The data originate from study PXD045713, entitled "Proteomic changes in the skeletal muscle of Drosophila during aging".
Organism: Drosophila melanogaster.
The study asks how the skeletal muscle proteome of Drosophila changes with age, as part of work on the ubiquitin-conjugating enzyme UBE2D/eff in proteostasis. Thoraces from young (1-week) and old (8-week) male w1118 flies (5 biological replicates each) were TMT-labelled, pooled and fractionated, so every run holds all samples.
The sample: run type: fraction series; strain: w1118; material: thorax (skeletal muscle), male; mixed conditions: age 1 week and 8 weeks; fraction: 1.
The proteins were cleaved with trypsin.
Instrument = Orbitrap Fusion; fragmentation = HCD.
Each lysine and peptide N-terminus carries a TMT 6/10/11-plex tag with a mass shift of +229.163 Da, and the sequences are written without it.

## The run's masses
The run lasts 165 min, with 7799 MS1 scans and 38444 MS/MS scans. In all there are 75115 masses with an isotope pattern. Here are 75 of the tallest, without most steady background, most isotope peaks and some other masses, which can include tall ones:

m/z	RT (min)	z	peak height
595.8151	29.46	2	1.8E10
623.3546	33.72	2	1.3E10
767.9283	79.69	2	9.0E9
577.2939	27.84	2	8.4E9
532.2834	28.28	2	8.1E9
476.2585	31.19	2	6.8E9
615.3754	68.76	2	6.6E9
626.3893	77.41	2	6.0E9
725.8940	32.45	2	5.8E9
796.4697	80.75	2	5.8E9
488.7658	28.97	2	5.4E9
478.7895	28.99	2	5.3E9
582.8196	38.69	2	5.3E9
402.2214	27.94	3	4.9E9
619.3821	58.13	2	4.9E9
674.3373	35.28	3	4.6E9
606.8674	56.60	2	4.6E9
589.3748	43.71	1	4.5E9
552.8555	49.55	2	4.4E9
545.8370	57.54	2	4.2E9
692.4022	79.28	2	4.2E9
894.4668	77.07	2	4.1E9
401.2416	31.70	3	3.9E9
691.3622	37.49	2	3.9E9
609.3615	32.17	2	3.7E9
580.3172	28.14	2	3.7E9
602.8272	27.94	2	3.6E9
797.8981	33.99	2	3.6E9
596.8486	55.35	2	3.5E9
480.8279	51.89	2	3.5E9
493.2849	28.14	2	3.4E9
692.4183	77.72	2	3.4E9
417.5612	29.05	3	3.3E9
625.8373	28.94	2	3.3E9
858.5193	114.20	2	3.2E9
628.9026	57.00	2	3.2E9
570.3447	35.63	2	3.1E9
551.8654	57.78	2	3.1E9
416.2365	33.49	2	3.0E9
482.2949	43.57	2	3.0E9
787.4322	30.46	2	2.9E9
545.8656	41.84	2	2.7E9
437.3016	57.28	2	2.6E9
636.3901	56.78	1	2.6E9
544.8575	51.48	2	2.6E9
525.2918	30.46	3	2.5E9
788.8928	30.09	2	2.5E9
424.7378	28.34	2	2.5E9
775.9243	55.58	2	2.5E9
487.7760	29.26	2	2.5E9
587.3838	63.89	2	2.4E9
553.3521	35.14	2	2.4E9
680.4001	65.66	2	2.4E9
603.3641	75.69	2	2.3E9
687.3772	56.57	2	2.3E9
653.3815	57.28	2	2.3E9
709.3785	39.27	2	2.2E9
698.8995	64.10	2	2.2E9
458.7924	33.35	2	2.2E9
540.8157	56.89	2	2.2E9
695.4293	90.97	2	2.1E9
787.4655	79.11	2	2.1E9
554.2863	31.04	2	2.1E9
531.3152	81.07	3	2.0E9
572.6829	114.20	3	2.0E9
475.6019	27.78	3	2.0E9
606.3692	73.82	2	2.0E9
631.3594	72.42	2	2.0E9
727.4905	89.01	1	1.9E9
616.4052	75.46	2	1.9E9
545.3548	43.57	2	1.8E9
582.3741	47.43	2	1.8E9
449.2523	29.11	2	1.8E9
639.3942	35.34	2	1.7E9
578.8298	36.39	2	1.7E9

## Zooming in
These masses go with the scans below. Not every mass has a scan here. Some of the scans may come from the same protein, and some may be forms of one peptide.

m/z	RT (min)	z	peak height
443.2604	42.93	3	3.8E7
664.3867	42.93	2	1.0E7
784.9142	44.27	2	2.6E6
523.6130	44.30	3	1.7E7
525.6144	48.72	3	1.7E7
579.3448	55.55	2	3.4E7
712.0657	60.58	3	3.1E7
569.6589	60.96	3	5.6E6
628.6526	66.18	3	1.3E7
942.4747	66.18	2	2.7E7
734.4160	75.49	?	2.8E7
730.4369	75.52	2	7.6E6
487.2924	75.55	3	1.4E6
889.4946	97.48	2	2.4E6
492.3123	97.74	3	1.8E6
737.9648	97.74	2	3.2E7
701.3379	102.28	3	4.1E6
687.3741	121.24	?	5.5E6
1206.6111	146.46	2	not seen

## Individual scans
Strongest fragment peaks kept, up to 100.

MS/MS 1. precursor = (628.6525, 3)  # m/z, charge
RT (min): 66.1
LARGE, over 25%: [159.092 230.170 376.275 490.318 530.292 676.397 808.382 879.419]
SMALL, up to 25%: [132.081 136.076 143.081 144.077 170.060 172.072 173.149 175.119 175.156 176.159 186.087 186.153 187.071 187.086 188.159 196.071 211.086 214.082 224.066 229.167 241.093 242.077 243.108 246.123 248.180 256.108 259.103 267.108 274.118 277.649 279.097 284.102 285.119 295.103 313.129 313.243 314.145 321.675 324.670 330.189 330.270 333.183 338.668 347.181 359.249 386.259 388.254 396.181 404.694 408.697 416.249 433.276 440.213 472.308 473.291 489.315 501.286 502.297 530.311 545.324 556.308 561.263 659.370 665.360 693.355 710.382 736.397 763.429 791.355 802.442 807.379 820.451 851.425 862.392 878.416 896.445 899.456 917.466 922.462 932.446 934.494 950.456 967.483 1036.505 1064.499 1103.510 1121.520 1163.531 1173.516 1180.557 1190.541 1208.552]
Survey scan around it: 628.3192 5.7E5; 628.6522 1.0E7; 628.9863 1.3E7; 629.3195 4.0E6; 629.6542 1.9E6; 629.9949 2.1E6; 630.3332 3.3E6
Peaks accounted for: 376.275 y1 | 490.318 y2 | 676.397 y3 | 763.429 y4 | 820.451 y5 | 934.494 y6 | 416.249 b1 | 530.292 b2 | 693.355 b3 | 808.382 b4 | 879.419 b5 | 950.456 b6 | 1064.499 b7 | 1121.520 b8 | 1208.552 b9 | 359.249 y1-NH3 | 472.308 y2-H2O | 473.291 y2-NH3 | 659.370 y3-NH3 | 330.189 y3-NH3(2+) | 802.442 y5-H2O | 917.466 y6-NH3 | 791.355 b4-NH3 | 862.392 b5-NH3 | 932.446 b6-H2O | 1103.510 b8-H2O | 1190.541 b9-H2O | 388.254 a1 | 502.297 a2 | 665.360 a3 | 851.425 a5 | 922.462 a6 | 1036.505 a7 | 1180.557 a9 | 143.081 internal-AA | 144.077 internal-NG-CO | 172.072 internal-NG | 186.087 internal-AN | 187.071 internal-DA | 241.093 internal-NGS-H2O | 243.108 internal-ANG | 246.123 internal-SW-CO | 256.108 internal-SW-H2O | 259.103 internal-NGS | 274.118 internal-SW | 279.097 internal-YD | 314.145 internal-AANG | 136.076 immonium Y | 159.092 immonium W | 230.170 whole tag
First choice: WNYDAANGSWNK (99%)
Source protein: FGGY carbohydrate kinase domain-containing protein (Dmel\CG11594, Q9VZJ8)

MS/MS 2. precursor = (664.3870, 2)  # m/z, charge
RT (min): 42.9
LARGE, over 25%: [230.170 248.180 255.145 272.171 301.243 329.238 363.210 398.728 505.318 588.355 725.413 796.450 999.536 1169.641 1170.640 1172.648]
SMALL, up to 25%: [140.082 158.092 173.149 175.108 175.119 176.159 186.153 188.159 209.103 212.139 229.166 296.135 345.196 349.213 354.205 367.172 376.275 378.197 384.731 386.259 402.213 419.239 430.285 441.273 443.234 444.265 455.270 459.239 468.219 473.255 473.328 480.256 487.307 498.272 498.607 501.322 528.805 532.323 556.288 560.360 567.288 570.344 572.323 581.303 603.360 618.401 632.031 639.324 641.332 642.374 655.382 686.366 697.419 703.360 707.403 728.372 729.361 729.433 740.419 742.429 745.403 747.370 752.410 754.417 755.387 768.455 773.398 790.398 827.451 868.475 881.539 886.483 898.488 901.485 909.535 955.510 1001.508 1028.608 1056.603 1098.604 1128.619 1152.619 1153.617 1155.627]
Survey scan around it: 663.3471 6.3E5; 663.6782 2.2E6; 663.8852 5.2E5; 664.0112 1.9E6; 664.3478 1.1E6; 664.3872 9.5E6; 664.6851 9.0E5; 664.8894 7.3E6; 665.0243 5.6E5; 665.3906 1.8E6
Peaks accounted for: 175.119 y1 | 272.171 y2 | 419.239 y3 | 532.323 y4 | 603.360 y5 | 740.419 y6 | 827.451 y7 | 898.488 y8 | 999.536 y9 | 329.238 b1 | 430.285 b2 | 501.322 b3 | 588.355 b4 | 725.413 b5 | 363.210 b5(2+) | 796.450 b6 | 398.728 b6(2+) | 909.535 b7 | 455.270 b7(2+) | 1056.603 b8 | 528.805 b8(2+) | 158.092 y1-NH3 | 255.145 y2-NH3 | 402.213 y3-NH3 | 570.344 b4-H2O | 707.403 b5-H2O | 354.205 b5-H2O(2+) | 301.243 a1 | 473.328 a3 | 560.360 a4 | 697.419 a5 | 768.455 a6 | 881.539 a7 | 1028.608 a8 | 655.382 precursor-H2O(2+) | 209.103 internal-HA | 296.135 internal-ASH | 367.172 internal-ASHA | 230.170 whole tag
First choice: VTASHAIFPR (99%)
Source protein: Ca[2+] channel Muscle-specific alpha2/delta subunit, isoform A (Ca-Ma2d, Q8IP22)

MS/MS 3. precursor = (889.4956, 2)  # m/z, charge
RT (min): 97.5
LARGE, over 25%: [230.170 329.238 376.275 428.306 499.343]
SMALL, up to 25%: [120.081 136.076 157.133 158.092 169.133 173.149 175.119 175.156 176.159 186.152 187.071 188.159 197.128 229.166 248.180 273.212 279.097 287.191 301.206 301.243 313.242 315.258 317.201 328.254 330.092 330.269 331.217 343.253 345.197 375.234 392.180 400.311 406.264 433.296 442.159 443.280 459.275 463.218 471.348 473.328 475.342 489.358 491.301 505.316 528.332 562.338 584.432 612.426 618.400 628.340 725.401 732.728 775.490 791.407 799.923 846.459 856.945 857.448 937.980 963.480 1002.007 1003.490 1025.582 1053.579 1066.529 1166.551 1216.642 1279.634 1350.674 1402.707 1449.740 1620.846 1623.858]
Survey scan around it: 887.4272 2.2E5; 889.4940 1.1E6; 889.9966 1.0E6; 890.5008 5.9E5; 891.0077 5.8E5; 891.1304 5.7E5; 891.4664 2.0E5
Peaks accounted for: 376.275 y1 | 491.301 y2 | 562.338 y3 | 725.401 y4 | 1003.490 y6 | 1166.551 y7 | 1279.634 y8 | 1350.674 y9 | 1449.740 y10 | 329.238 b1 | 428.306 b2 | 499.343 b3 | 612.426 b4 | 775.490 b5 | 1053.579 b7 | 1216.642 b8 | 1402.707 b10 | 301.243 a1 | 400.311 a2 | 471.348 a3 | 584.432 a4 | 1025.582 a7 | 187.071 internal-AD | 279.097 internal-YD | 392.180 internal-IYD | 442.159 internal-YDY | 463.218 internal-AIYD | 136.076 immonium Y | 230.170 whole tag
First choice: VVAIYDYYADK (99%)
Source protein: Abelson interacting protein, isoform D (Abi, A0A0B4K774)

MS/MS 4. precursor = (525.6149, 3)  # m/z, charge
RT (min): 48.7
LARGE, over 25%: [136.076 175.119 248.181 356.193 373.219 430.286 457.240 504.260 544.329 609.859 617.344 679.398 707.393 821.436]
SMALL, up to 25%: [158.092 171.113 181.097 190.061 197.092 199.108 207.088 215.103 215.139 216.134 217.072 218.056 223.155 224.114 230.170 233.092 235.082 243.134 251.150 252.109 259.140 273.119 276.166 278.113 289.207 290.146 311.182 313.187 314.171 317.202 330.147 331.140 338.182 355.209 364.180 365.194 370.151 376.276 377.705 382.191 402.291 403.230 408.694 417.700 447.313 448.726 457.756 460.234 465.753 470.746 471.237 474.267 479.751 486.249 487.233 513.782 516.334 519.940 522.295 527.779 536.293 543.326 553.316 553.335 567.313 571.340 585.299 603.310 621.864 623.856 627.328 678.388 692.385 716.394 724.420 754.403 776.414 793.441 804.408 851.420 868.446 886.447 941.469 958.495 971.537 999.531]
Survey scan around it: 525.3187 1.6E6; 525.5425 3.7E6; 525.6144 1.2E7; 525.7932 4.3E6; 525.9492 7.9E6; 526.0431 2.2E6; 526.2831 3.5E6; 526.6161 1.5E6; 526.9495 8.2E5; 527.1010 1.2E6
Peaks accounted for: 175.119 y1 | 276.166 y2 | 373.219 y3 | 504.260 y4 | 617.344 y5 | 754.403 y6 | 377.705 y6(2+) | 868.446 y7 | 317.202 b1 | 430.286 b2 | 544.329 b3 | 707.393 b4 | 821.436 b5 | 958.495 b6 | 479.751 b6(2+) | 536.293 b7(2+) | 158.092 y1-NH3 | 259.140 y2-NH3 | 355.209 y3-H2O | 356.193 y3-NH3 | 486.249 y4-H2O | 487.233 y4-NH3 | 851.420 y7-NH3 | 804.408 b5-NH3 | 941.469 b6-NH3 | 470.746 b6-H2O(2+) | 471.237 b6-NH3(2+) | 527.779 b7-NH3(2+) | 289.207 a1 | 402.291 a2 | 516.334 a3 | 679.398 a4 | 793.441 a5 | 519.940 precursor-NH3(3+) | 171.113 internal-PT-CO | 181.097 internal-PT-H2O | 199.108 internal-PT | 223.155 internal-HL-CO | 224.114 internal-NH-CO | 251.150 internal-HL | 252.109 internal-NH | 278.113 internal-NY | 330.147 internal-MPT | 365.194 internal-NHL | 382.191 internal-HLM | 136.076 immonium Y | 230.170 whole tag
First choice: SLNYNHLMPTR (99%)
Source protein: 60S ribosomal protein L27 (RpL27, Q9VBN5)

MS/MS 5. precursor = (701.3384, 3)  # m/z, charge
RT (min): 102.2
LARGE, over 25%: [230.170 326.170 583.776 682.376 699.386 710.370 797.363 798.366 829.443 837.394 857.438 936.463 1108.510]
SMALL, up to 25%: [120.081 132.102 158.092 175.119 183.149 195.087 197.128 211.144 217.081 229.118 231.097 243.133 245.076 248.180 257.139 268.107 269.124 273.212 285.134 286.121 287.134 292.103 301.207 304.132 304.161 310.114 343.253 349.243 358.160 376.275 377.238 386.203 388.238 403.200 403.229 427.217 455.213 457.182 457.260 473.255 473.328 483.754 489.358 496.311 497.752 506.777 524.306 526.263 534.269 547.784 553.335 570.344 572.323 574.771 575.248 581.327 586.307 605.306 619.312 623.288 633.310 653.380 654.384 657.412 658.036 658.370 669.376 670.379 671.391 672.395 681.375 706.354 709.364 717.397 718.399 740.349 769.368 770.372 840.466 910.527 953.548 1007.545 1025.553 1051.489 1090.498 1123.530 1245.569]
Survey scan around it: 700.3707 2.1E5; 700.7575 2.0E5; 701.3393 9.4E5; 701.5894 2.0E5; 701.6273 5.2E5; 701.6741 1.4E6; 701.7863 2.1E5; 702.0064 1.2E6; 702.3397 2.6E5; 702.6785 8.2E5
Peaks accounted for: 175.119 y1 | 304.161 y2 | 403.229 y3 | 534.269 y4 | 605.306 y5 | 706.354 y6 | 837.394 y7 | 936.463 y8 | 1051.489 y9 | 1108.510 y10 | 1245.569 y11 | 623.288 y11(2+) | 377.238 b1 | 524.306 b2 | 581.327 b3 | 710.370 b4 | 857.438 b5 | 497.752 b6(2+) | 526.263 b7(2+) | 583.776 b8(2+) | 633.310 b9(2+) | 158.092 y1-NH3 | 287.134 y2-NH3 | 386.203 y3-NH3 | 1090.498 y10-H2O | 574.771 b8-H2O(2+) | 740.349 b11-H2O(2+) | 349.243 a1 | 496.311 a2 | 553.335 a3 | 682.376 a4 | 829.443 a5 | 195.087 internal-HG | 229.118 internal-VE | 257.139 internal-FH-CO | 285.134 internal-FH | 286.121 internal-MTA-H2O | 304.132 internal-MTA | 310.114 internal-HGD | 403.200 internal-VMTA | 457.182 internal-FHGD | 120.081 immonium F | 230.170 whole tag
First choice: FFGEFHGDVMTAMVER (99%)
Source protein: Ca[2+] channel Muscle-specific alpha2/delta subunit, isoform A (Ca-Ma2d, Q8IP22)

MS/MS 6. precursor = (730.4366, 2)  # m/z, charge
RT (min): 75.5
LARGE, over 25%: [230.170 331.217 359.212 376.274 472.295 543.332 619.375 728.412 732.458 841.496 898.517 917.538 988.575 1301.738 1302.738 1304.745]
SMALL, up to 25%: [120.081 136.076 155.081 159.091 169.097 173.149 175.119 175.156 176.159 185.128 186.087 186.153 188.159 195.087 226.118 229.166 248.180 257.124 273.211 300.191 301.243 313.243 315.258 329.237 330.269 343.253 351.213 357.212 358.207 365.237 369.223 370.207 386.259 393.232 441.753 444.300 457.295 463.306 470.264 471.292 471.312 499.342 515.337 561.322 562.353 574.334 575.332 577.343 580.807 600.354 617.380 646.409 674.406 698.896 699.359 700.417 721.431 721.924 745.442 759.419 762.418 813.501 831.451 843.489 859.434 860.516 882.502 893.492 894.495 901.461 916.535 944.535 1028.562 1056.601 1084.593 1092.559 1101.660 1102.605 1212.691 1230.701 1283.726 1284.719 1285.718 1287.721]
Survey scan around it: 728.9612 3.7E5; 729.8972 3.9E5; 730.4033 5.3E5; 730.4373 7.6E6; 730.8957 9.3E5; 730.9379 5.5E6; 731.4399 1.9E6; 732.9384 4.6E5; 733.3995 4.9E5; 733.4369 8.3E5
Peaks accounted for: 376.274 y1 | 562.353 y2 | 619.375 y3 | 732.458 y4 | 860.516 y5 | 917.538 y6 | 988.575 y7 | 1101.660 y8 | 359.212 b1 | 472.295 b2 | 543.332 b3 | 600.354 b4 | 728.412 b5 | 841.496 b6 | 898.517 b7 | 1084.593 b8 | 843.489 y5-NH3 | 331.217 a1 | 444.300 a2 | 515.337 a3 | 700.417 a5 | 813.501 a6 | 1056.601 a8 | 721.431 precursor-H2O(2+) | 721.924 precursor-NH3(2+) | 185.128 internal-LA | 186.087 internal-GQ | 257.124 internal-AGQ | 370.207 internal-LAGQ | 159.091 immonium W | 230.170 whole tag
First choice: ELAGQLGWK (99%)
Source protein: RE49431p (Khk, Q9VW84)

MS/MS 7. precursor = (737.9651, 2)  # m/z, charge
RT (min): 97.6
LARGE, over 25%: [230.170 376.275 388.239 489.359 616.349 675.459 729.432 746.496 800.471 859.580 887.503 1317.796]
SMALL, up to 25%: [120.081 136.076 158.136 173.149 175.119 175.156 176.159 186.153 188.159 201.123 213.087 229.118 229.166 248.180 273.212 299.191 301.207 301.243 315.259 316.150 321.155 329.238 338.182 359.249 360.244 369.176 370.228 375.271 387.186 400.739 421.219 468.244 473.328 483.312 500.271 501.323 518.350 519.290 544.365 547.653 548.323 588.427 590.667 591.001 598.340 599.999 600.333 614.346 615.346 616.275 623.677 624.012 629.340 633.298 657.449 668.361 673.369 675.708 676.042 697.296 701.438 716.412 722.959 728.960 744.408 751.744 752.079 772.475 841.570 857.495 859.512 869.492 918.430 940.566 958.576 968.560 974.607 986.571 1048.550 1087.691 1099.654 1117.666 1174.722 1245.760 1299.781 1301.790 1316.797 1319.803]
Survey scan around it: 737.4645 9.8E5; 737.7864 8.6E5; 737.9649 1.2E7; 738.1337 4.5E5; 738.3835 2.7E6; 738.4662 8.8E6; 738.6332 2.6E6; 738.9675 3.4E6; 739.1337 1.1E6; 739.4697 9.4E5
Peaks accounted for: 376.275 y1 | 489.359 y2 | 588.427 y3 | 675.459 y4 | 746.496 y5 | 859.580 y6 | 974.607 y7 | 1087.691 y8 | 1174.722 y9 | 301.207 b1 | 388.239 b2 | 501.323 b3 | 616.349 b4 | 729.432 b5 | 800.471 b6 | 887.503 b7 | 986.571 b8 | 1099.654 b9 | 359.249 y1-NH3 | 657.449 y4-H2O | 841.570 y6-H2O | 370.228 b2-H2O | 483.312 b3-H2O | 598.340 b4-H2O | 869.492 b7-H2O | 968.560 b8-H2O | 273.212 a1 | 360.244 a2 | 473.328 a3 | 701.438 a5 | 772.475 a6 | 859.512 a7 | 958.576 a8 | 728.960 precursor-H2O(2+) | 201.123 internal-SI | 229.118 internal-ID | 316.150 internal-SID | 387.186 internal-DIAS | 230.170 whole tag
First choice: ASIDIASVIK (99%)
Source protein: Extended synaptotagmin-like protein 2, isoform C (Esyt2, A0A0B4K6F9)

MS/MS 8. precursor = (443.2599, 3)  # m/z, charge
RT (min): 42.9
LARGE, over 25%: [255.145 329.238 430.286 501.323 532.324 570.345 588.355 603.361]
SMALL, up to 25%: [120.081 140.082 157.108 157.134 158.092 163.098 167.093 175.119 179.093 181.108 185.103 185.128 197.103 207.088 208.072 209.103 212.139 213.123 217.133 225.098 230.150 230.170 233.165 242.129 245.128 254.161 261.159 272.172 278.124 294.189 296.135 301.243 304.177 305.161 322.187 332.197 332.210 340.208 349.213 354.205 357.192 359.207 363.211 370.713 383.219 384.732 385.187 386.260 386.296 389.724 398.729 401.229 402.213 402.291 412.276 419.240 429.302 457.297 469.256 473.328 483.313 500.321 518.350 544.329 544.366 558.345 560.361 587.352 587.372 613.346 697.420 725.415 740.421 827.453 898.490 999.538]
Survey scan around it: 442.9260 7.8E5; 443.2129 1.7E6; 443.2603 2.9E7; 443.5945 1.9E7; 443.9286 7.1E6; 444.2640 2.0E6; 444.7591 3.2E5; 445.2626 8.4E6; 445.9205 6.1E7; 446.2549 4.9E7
The same neutral mass as scan 2, at another charge and at about the same time. Shared peaks include scan 2's y2, y3, y4, y5, y6, y7, y8 and y9.
Peaks accounted for: 175.119 y1 | 272.172 y2 | 419.240 y3 | 532.324 y4 | 603.361 y5 | 740.421 y6 | 370.713 y6(2+) | 827.453 y7 | 898.490 y8 | 999.538 y9 | 329.238 b1 | 430.286 b2 | 501.323 b3 | 588.355 b4 | 725.415 b5 | 363.211 b5(2+) | 398.729 b6(2+) | 157.108 y1-H2O | 158.092 y1-NH3 | 254.161 y2-H2O | 255.145 y2-NH3 | 401.229 y3-H2O | 402.213 y3-NH3 | 412.276 b2-H2O | 483.313 b3-H2O | 570.345 b4-H2O | 354.205 b5-H2O(2+) | 389.724 b6-H2O(2+) | 301.243 a1 | 402.291 a2 | 473.328 a3 | 560.361 a4 | 697.420 a5 | 157.134 internal-AI-CO | 181.108 internal-HA-CO | 185.128 internal-AI | 197.103 internal-SH-CO | 207.088 internal-SH-H2O | 209.103 internal-HA | 217.133 internal-FP-CO | 225.098 internal-SH | 233.165 internal-IF-CO | 245.128 internal-FP | 261.159 internal-IF | 278.124 internal-ASH-H2O | 296.135 internal-ASH | 322.187 internal-HAI | 332.197 internal-AIF | 469.256 internal-HAIF | 120.081 immonium F | 230.170 whole tag
First choice: VTASHAIFPR (99%)
Source protein: Ca[2+] channel Muscle-specific alpha2/delta subunit, isoform A (Ca-Ma2d, Q8IP22)

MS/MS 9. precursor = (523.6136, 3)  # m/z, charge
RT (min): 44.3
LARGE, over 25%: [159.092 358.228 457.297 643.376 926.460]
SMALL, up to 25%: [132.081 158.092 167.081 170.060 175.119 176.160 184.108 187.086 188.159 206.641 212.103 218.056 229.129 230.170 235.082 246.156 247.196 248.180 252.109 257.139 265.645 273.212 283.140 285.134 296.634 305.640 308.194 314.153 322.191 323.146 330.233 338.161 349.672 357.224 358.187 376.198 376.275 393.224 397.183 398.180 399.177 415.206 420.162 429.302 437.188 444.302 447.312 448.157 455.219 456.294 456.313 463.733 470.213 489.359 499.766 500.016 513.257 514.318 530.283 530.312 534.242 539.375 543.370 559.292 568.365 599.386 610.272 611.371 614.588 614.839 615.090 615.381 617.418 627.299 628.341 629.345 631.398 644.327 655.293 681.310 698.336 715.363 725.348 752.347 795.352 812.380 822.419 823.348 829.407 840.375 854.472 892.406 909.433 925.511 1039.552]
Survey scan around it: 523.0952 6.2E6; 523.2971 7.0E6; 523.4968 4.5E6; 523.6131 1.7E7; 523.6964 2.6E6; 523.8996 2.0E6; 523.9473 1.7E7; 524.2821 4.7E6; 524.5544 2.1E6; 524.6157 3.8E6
Peaks accounted for: 175.119 y1 | 246.156 y2 | 393.224 y3 | 530.283 y4 | 265.645 y4(2+) | 644.327 y5 | 715.363 y6 | 358.187 y6(2+) | 829.407 y7 | 415.206 y7(2+) | 926.460 y8 | 463.733 y8(2+) | 358.228 b1 | 457.297 b2 | 643.376 b3 | 854.472 b5 | 925.511 b6 | 1039.552 b7 | 158.092 y1-NH3 | 229.129 y2-NH3 | 376.198 y3-NH3 | 513.257 y4-NH3 | 627.299 y5-NH3 | 314.153 y5-NH3(2+) | 698.336 y6-NH3 | 349.672 y6-NH3(2+) | 812.380 y7-NH3 | 909.433 y8-NH3 | 455.219 y8-NH3(2+) | 330.233 a1 | 429.302 a2 | 615.381 a3 | 184.108 internal-PN-CO | 212.103 internal-PN | 252.109 internal-NH | 257.139 internal-HF-CO | 283.140 internal-PNA | 285.134 internal-HF | 323.146 internal-ANH | 397.183 internal-PNAN | 398.180 internal-WPN | 399.177 internal-NHF | 437.188 internal-NANH | 470.213 internal-ANHF | 534.242 internal-PNANH | 681.310 internal-PNANHF | 159.092 immonium W | 230.170 whole tag
First choice: QVWPNANHFAR (99%)
Source protein: Extended synaptotagmin-like protein 2, isoform C (Esyt2, A0A0B4K6F9)

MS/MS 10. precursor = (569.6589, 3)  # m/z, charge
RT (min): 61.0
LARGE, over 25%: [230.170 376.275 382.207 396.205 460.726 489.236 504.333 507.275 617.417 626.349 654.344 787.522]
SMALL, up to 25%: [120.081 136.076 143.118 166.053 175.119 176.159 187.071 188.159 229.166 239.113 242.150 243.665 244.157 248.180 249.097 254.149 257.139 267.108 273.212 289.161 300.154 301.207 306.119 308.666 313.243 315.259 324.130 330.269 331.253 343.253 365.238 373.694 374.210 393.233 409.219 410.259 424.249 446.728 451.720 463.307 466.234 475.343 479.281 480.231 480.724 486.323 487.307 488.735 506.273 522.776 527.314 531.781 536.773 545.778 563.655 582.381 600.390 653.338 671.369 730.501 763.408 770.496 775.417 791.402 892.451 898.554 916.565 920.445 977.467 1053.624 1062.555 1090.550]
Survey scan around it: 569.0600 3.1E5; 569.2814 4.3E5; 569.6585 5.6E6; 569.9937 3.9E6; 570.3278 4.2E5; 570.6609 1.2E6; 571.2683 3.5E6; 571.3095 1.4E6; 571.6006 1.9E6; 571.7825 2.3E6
Peaks accounted for: 376.275 y1 | 504.333 y2 | 617.417 y3 | 730.501 y4 | 787.522 y5 | 916.565 y6 | 1053.624 y7 | 527.314 y7(2+) | 393.233 b1 | 507.275 b2 | 654.344 b3 | 791.402 b4 | 396.205 b4(2+) | 920.445 b5 | 460.726 b5(2+) | 977.467 b6 | 489.236 b6(2+) | 1090.550 b7 | 545.778 b7(2+) | 486.323 y2-H2O | 487.307 y2-NH3 | 244.157 y2-NH3(2+) | 600.390 y3-NH3 | 770.496 y5-NH3 | 898.554 y6-H2O | 451.720 b5-H2O(2+) | 480.231 b6-H2O(2+) | 480.724 b6-NH3(2+) | 536.773 b7-H2O(2+) | 365.238 a1 | 479.281 a2 | 626.349 a3 | 763.408 a4 | 892.451 a5 | 1062.555 a7 | 563.655 precursor-H2O(3+) | 187.071 internal-EG | 239.113 internal-HE-CO | 242.150 internal-LQ | 249.097 internal-HE-H2O | 267.108 internal-HE | 300.154 internal-EGI | 306.119 internal-HEG-H2O | 324.130 internal-HEG | 120.081 immonium F | 136.076 immonium Y | 230.170 whole tag
First choice: YNFHEGILQK (99%)
Source protein: Teneurin-m (Ten-m, O61307) (or a close relative)

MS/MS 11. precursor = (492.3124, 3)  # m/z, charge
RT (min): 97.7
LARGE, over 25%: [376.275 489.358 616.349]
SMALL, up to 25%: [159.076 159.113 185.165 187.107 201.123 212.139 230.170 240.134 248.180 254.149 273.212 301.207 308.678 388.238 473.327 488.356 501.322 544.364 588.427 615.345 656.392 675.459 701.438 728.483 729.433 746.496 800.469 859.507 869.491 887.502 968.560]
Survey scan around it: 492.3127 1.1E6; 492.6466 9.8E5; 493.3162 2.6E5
The same neutral mass as scan 7, in a different charge state and at about the same time. Recurring here: scan 7's b5, b6, b7, y1, y2, y3, y4 and y5.
Peaks accounted for: 376.275 y1 | 489.358 y2 | 588.427 y3 | 675.459 y4 | 746.496 y5 | 301.207 b1 | 388.238 b2 | 501.322 b3 | 616.349 b4 | 729.433 b5 | 800.469 b6 | 887.502 b7 | 728.483 y5-H2O | 869.491 b7-H2O | 968.560 b8-H2O | 273.212 a1 | 473.327 a3 | 701.438 a5 | 859.507 a7 | 159.076 internal-AS | 159.113 internal-SV-CO | 187.107 internal-SV | 201.123 internal-SI | 230.170 whole tag
First choice: ASIDIASVIK (99%)
Source protein: Extended synaptotagmin-like protein 2, isoform C (Esyt2, A0A0B4K6F9)

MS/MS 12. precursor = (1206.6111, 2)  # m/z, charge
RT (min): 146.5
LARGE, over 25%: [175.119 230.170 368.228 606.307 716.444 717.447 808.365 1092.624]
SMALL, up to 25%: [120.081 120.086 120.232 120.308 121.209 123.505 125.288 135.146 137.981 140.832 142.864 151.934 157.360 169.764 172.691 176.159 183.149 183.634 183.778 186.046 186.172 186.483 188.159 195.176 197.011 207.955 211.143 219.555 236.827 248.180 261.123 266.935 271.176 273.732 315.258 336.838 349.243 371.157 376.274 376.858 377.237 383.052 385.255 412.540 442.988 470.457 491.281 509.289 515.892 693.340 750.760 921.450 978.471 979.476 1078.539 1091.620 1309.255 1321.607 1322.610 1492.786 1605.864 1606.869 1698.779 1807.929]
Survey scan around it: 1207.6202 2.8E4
Peaks accounted for: 175.119 y1 | 385.255 y3 | 716.444 y6 | 1091.620 y9 | 377.237 b1 | 491.281 b2 | 606.307 b3 | 693.340 b4 | 808.365 b5 | 921.450 b6 | 978.471 b7 | 1321.607 b10 | 271.176 y2-NH3 | 368.228 y3-NH3 | 349.243 a1 | 183.149 internal-LP-CO | 211.143 internal-LP | 120.081 immonium F | 230.170 whole tag | 979.476 b7 isotope
First choice: FNDSDIGVEDFLDAFLPIR (95%)
Source protein: LD45836p (Vps37B, Q9VN88)

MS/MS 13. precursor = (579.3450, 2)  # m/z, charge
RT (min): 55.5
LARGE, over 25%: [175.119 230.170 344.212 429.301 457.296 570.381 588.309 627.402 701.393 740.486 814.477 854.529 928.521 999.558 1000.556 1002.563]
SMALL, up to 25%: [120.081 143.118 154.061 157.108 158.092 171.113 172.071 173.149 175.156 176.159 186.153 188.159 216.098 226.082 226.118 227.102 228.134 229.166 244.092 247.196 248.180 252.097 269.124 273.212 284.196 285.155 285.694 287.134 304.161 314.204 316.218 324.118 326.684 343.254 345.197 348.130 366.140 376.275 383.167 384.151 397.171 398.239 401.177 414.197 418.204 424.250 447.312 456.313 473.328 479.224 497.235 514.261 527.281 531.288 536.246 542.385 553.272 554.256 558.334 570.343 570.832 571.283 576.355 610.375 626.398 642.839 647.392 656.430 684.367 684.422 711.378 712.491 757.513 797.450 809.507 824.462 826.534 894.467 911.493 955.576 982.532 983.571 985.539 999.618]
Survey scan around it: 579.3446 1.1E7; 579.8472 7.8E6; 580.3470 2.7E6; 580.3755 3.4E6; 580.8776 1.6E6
Peaks accounted for: 175.119 y1 | 304.161 y2 | 418.204 y3 | 531.288 y4 | 588.309 y5 | 701.393 y6 | 814.477 y7 | 344.212 b1 | 457.296 b2 | 570.381 b3 | 627.402 b4 | 740.486 b5 | 854.529 b6 | 983.571 b7 | 157.108 y1-H2O | 158.092 y1-NH3 | 287.134 y2-NH3 | 401.177 y3-NH3 | 514.261 y4-NH3 | 571.283 y5-NH3 | 684.367 y6-NH3 | 797.450 y7-NH3 | 610.375 b4-NH3 | 316.218 a1 | 429.301 a2 | 542.385 a3 | 712.491 a5 | 826.534 a6 | 955.576 a7 | 570.343 precursor-H2O(2+) | 570.832 precursor-NH3(2+) | 143.118 internal-LG-CO | 171.113 internal-LG | 216.098 internal-NE-CO | 226.082 internal-NE-H2O | 228.134 internal-LN | 244.092 internal-NE | 284.196 internal-ILG | 285.155 internal-GLN | 398.239 internal-LGLN | 414.197 internal-GLNE | 230.170 whole tag
First choice: NILGLNER (99%)
Source protein: Kynurenine formamidase (KFase, Q9VMC9)

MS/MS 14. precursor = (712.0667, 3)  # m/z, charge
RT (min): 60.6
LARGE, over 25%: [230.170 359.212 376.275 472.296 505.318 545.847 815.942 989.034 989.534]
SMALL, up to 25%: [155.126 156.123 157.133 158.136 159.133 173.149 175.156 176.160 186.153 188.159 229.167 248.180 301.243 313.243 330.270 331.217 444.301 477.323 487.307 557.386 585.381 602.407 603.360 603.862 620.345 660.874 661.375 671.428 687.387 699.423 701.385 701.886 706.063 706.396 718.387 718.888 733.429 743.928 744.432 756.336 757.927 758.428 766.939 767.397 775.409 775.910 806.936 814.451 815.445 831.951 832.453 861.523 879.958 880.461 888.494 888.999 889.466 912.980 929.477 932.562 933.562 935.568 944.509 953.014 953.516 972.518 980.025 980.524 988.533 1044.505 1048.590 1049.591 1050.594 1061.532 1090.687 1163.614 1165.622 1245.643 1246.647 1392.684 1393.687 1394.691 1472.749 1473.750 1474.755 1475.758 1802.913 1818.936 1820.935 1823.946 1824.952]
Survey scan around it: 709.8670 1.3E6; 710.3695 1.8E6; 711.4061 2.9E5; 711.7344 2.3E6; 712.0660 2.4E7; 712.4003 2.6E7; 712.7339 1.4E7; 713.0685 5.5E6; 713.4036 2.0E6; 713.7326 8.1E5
Peaks accounted for: 376.275 y1 | 505.318 y2 | 620.345 y3 | 733.429 y4 | 1090.687 y5 | 545.847 y5(2+) | 603.360 y6(2+) | 660.874 y7(2+) | 718.387 y8(2+) | 775.409 y9(2+) | 831.951 y10(2+) | 888.494 y11(2+) | 359.212 b1 | 472.296 b2 | 585.381 b3 | 699.423 b4 | 814.451 b5 | 929.477 b6 | 1044.505 b7 | 701.385 b8(2+) | 757.927 b9(2+) | 815.445 b10(2+) | 879.958 b11(2+) | 487.307 y2-H2O | 331.217 a1 | 444.301 a2 | 557.386 a3 | 671.428 a4 | 706.063 precursor-H2O(3+) | 706.396 precursor-NH3(3+) | 230.170 whole tag | 603.862 y6(2+) isotope | 661.375 y7(2+) isotope | 701.886 b8(2+) isotope | 718.888 y8(2+) isotope | 758.428 b9(2+) isotope | 775.910 y9(2+) isotope | 815.942 b10(2+) isotope | 832.453 y10(2+) isotope | 888.999 y11(2+) isotope
First choice: ELLNDDDKLDEK (99%)
Source protein: LD45836p (Vps37B, Q9VN88)

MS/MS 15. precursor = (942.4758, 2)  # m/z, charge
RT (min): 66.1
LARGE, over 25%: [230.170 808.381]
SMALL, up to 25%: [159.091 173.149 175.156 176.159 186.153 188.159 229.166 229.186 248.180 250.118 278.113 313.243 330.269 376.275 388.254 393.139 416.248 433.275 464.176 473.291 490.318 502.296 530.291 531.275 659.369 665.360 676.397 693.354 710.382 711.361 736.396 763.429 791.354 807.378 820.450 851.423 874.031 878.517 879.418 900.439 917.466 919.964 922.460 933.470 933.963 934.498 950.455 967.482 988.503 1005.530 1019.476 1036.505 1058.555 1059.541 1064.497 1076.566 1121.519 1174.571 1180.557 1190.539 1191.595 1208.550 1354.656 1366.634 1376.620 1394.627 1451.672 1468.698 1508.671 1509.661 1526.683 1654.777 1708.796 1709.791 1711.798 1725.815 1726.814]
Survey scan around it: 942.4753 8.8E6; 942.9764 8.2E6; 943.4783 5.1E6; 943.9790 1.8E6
The same neutral mass as scan 1, in a different charge state and at about the same time. The peaks in common include that scan's b8, b9, y1, y2, y3, y4, y5 and y6.
Peaks accounted for: 376.275 y1 | 490.318 y2 | 676.397 y3 | 763.429 y4 | 820.450 y5 | 934.498 y6 | 1005.530 y7 | 1076.566 y8 | 1191.595 y9 | 1354.656 y10 | 1468.698 y11 | 416.248 b1 | 530.291 b2 | 693.354 b3 | 808.381 b4 | 879.418 b5 | 950.455 b6 | 1064.497 b7 | 1121.519 b8 | 1208.550 b9 | 1394.627 b10 | 1508.671 b11 | 473.291 y2-NH3 | 659.369 y3-NH3 | 917.466 y6-NH3 | 988.503 y7-NH3 | 1058.555 y8-H2O | 1059.541 y8-NH3 | 1174.571 y9-NH3 | 1451.672 y11-NH3 | 791.354 b4-NH3 | 1190.539 b9-H2O | 1376.620 b10-H2O | 388.254 a1 | 502.296 a2 | 665.360 a3 | 851.423 a5 | 922.460 a6 | 1036.505 a7 | 1180.557 a9 | 1366.634 a10 | 933.470 precursor-H2O(2+) | 933.963 precursor-NH3(2+) | 250.118 internal-NY-CO | 278.113 internal-NY | 393.139 internal-NYD | 464.176 internal-NYDA | 159.091 immonium W | 230.170 whole tag
First choice: WNYDAANGSWNK (99%)
Source protein: FGGY carbohydrate kinase domain-containing protein (Dmel\CG11594, Q9VZJ8)

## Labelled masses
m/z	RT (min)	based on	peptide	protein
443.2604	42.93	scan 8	VTASHAIFPR	Ca-Ma2d
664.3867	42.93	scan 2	VTASHAIFPR	Ca-Ma2d
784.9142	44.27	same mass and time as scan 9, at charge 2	QVWPNANHFAR	Esyt2
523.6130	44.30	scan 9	QVWPNANHFAR	Esyt2
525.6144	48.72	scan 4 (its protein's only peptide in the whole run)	SLNYNHLMPTR	RpL27 (rests on one peptide)
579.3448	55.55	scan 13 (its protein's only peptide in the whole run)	NILGLNER	KFase (rests on one peptide)
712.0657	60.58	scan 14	ELLNDDDKLDEK	Vps37B
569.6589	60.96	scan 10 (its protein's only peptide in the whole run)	YNFHEGILQK	Ten-m (or a close relative) (rests on one peptide)
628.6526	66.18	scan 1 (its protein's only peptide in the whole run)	WNYDAANGSWNK	FGGY carbohydrate kinase domain-containing protein (Q9VZJ8) (rests on one peptide)
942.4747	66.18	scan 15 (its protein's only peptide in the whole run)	WNYDAANGSWNK	FGGY carbohydrate kinase domain-containing protein (Q9VZJ8) (rests on one peptide)
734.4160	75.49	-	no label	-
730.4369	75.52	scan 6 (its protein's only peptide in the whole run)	ELAGQLGWK	Khk (rests on one peptide)
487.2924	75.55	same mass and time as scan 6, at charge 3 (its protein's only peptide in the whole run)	ELAGQLGWK	Khk (rests on one peptide)
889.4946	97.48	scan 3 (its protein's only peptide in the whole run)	VVAIYDYYADK	Abi (rests on one peptide)
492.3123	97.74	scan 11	ASIDIASVIK	Esyt2
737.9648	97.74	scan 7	ASIDIASVIK	Esyt2
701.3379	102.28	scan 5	FFGEFHGDVMTAMVER	Ca-Ma2d
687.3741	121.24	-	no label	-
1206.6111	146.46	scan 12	FNDSDIGVEDFLDAFLPIR	Vps37B

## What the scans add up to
- Scans 2, 5 and 8: 2 peptides of Ca[2+] channel Muscle-specific alpha2/delta subunit, isoform A (Ca-Ma2d, Q8IP22). These scans cover residues 885-894 and 962-977 of its 1215 residues.
- Scans 7, 9 and 11: 2 peptides of Extended synaptotagmin-like protein 2, isoform C (Esyt2, A0A0B4K6F9). These scans cover residues 167-177 and 438-447 of its 853 residues.
- Scans 12 and 14: 2 peptides of LD45836p (Vps37B, Q9VN88). These scans cover residues 23-34 and 129-147 of its 214 residues.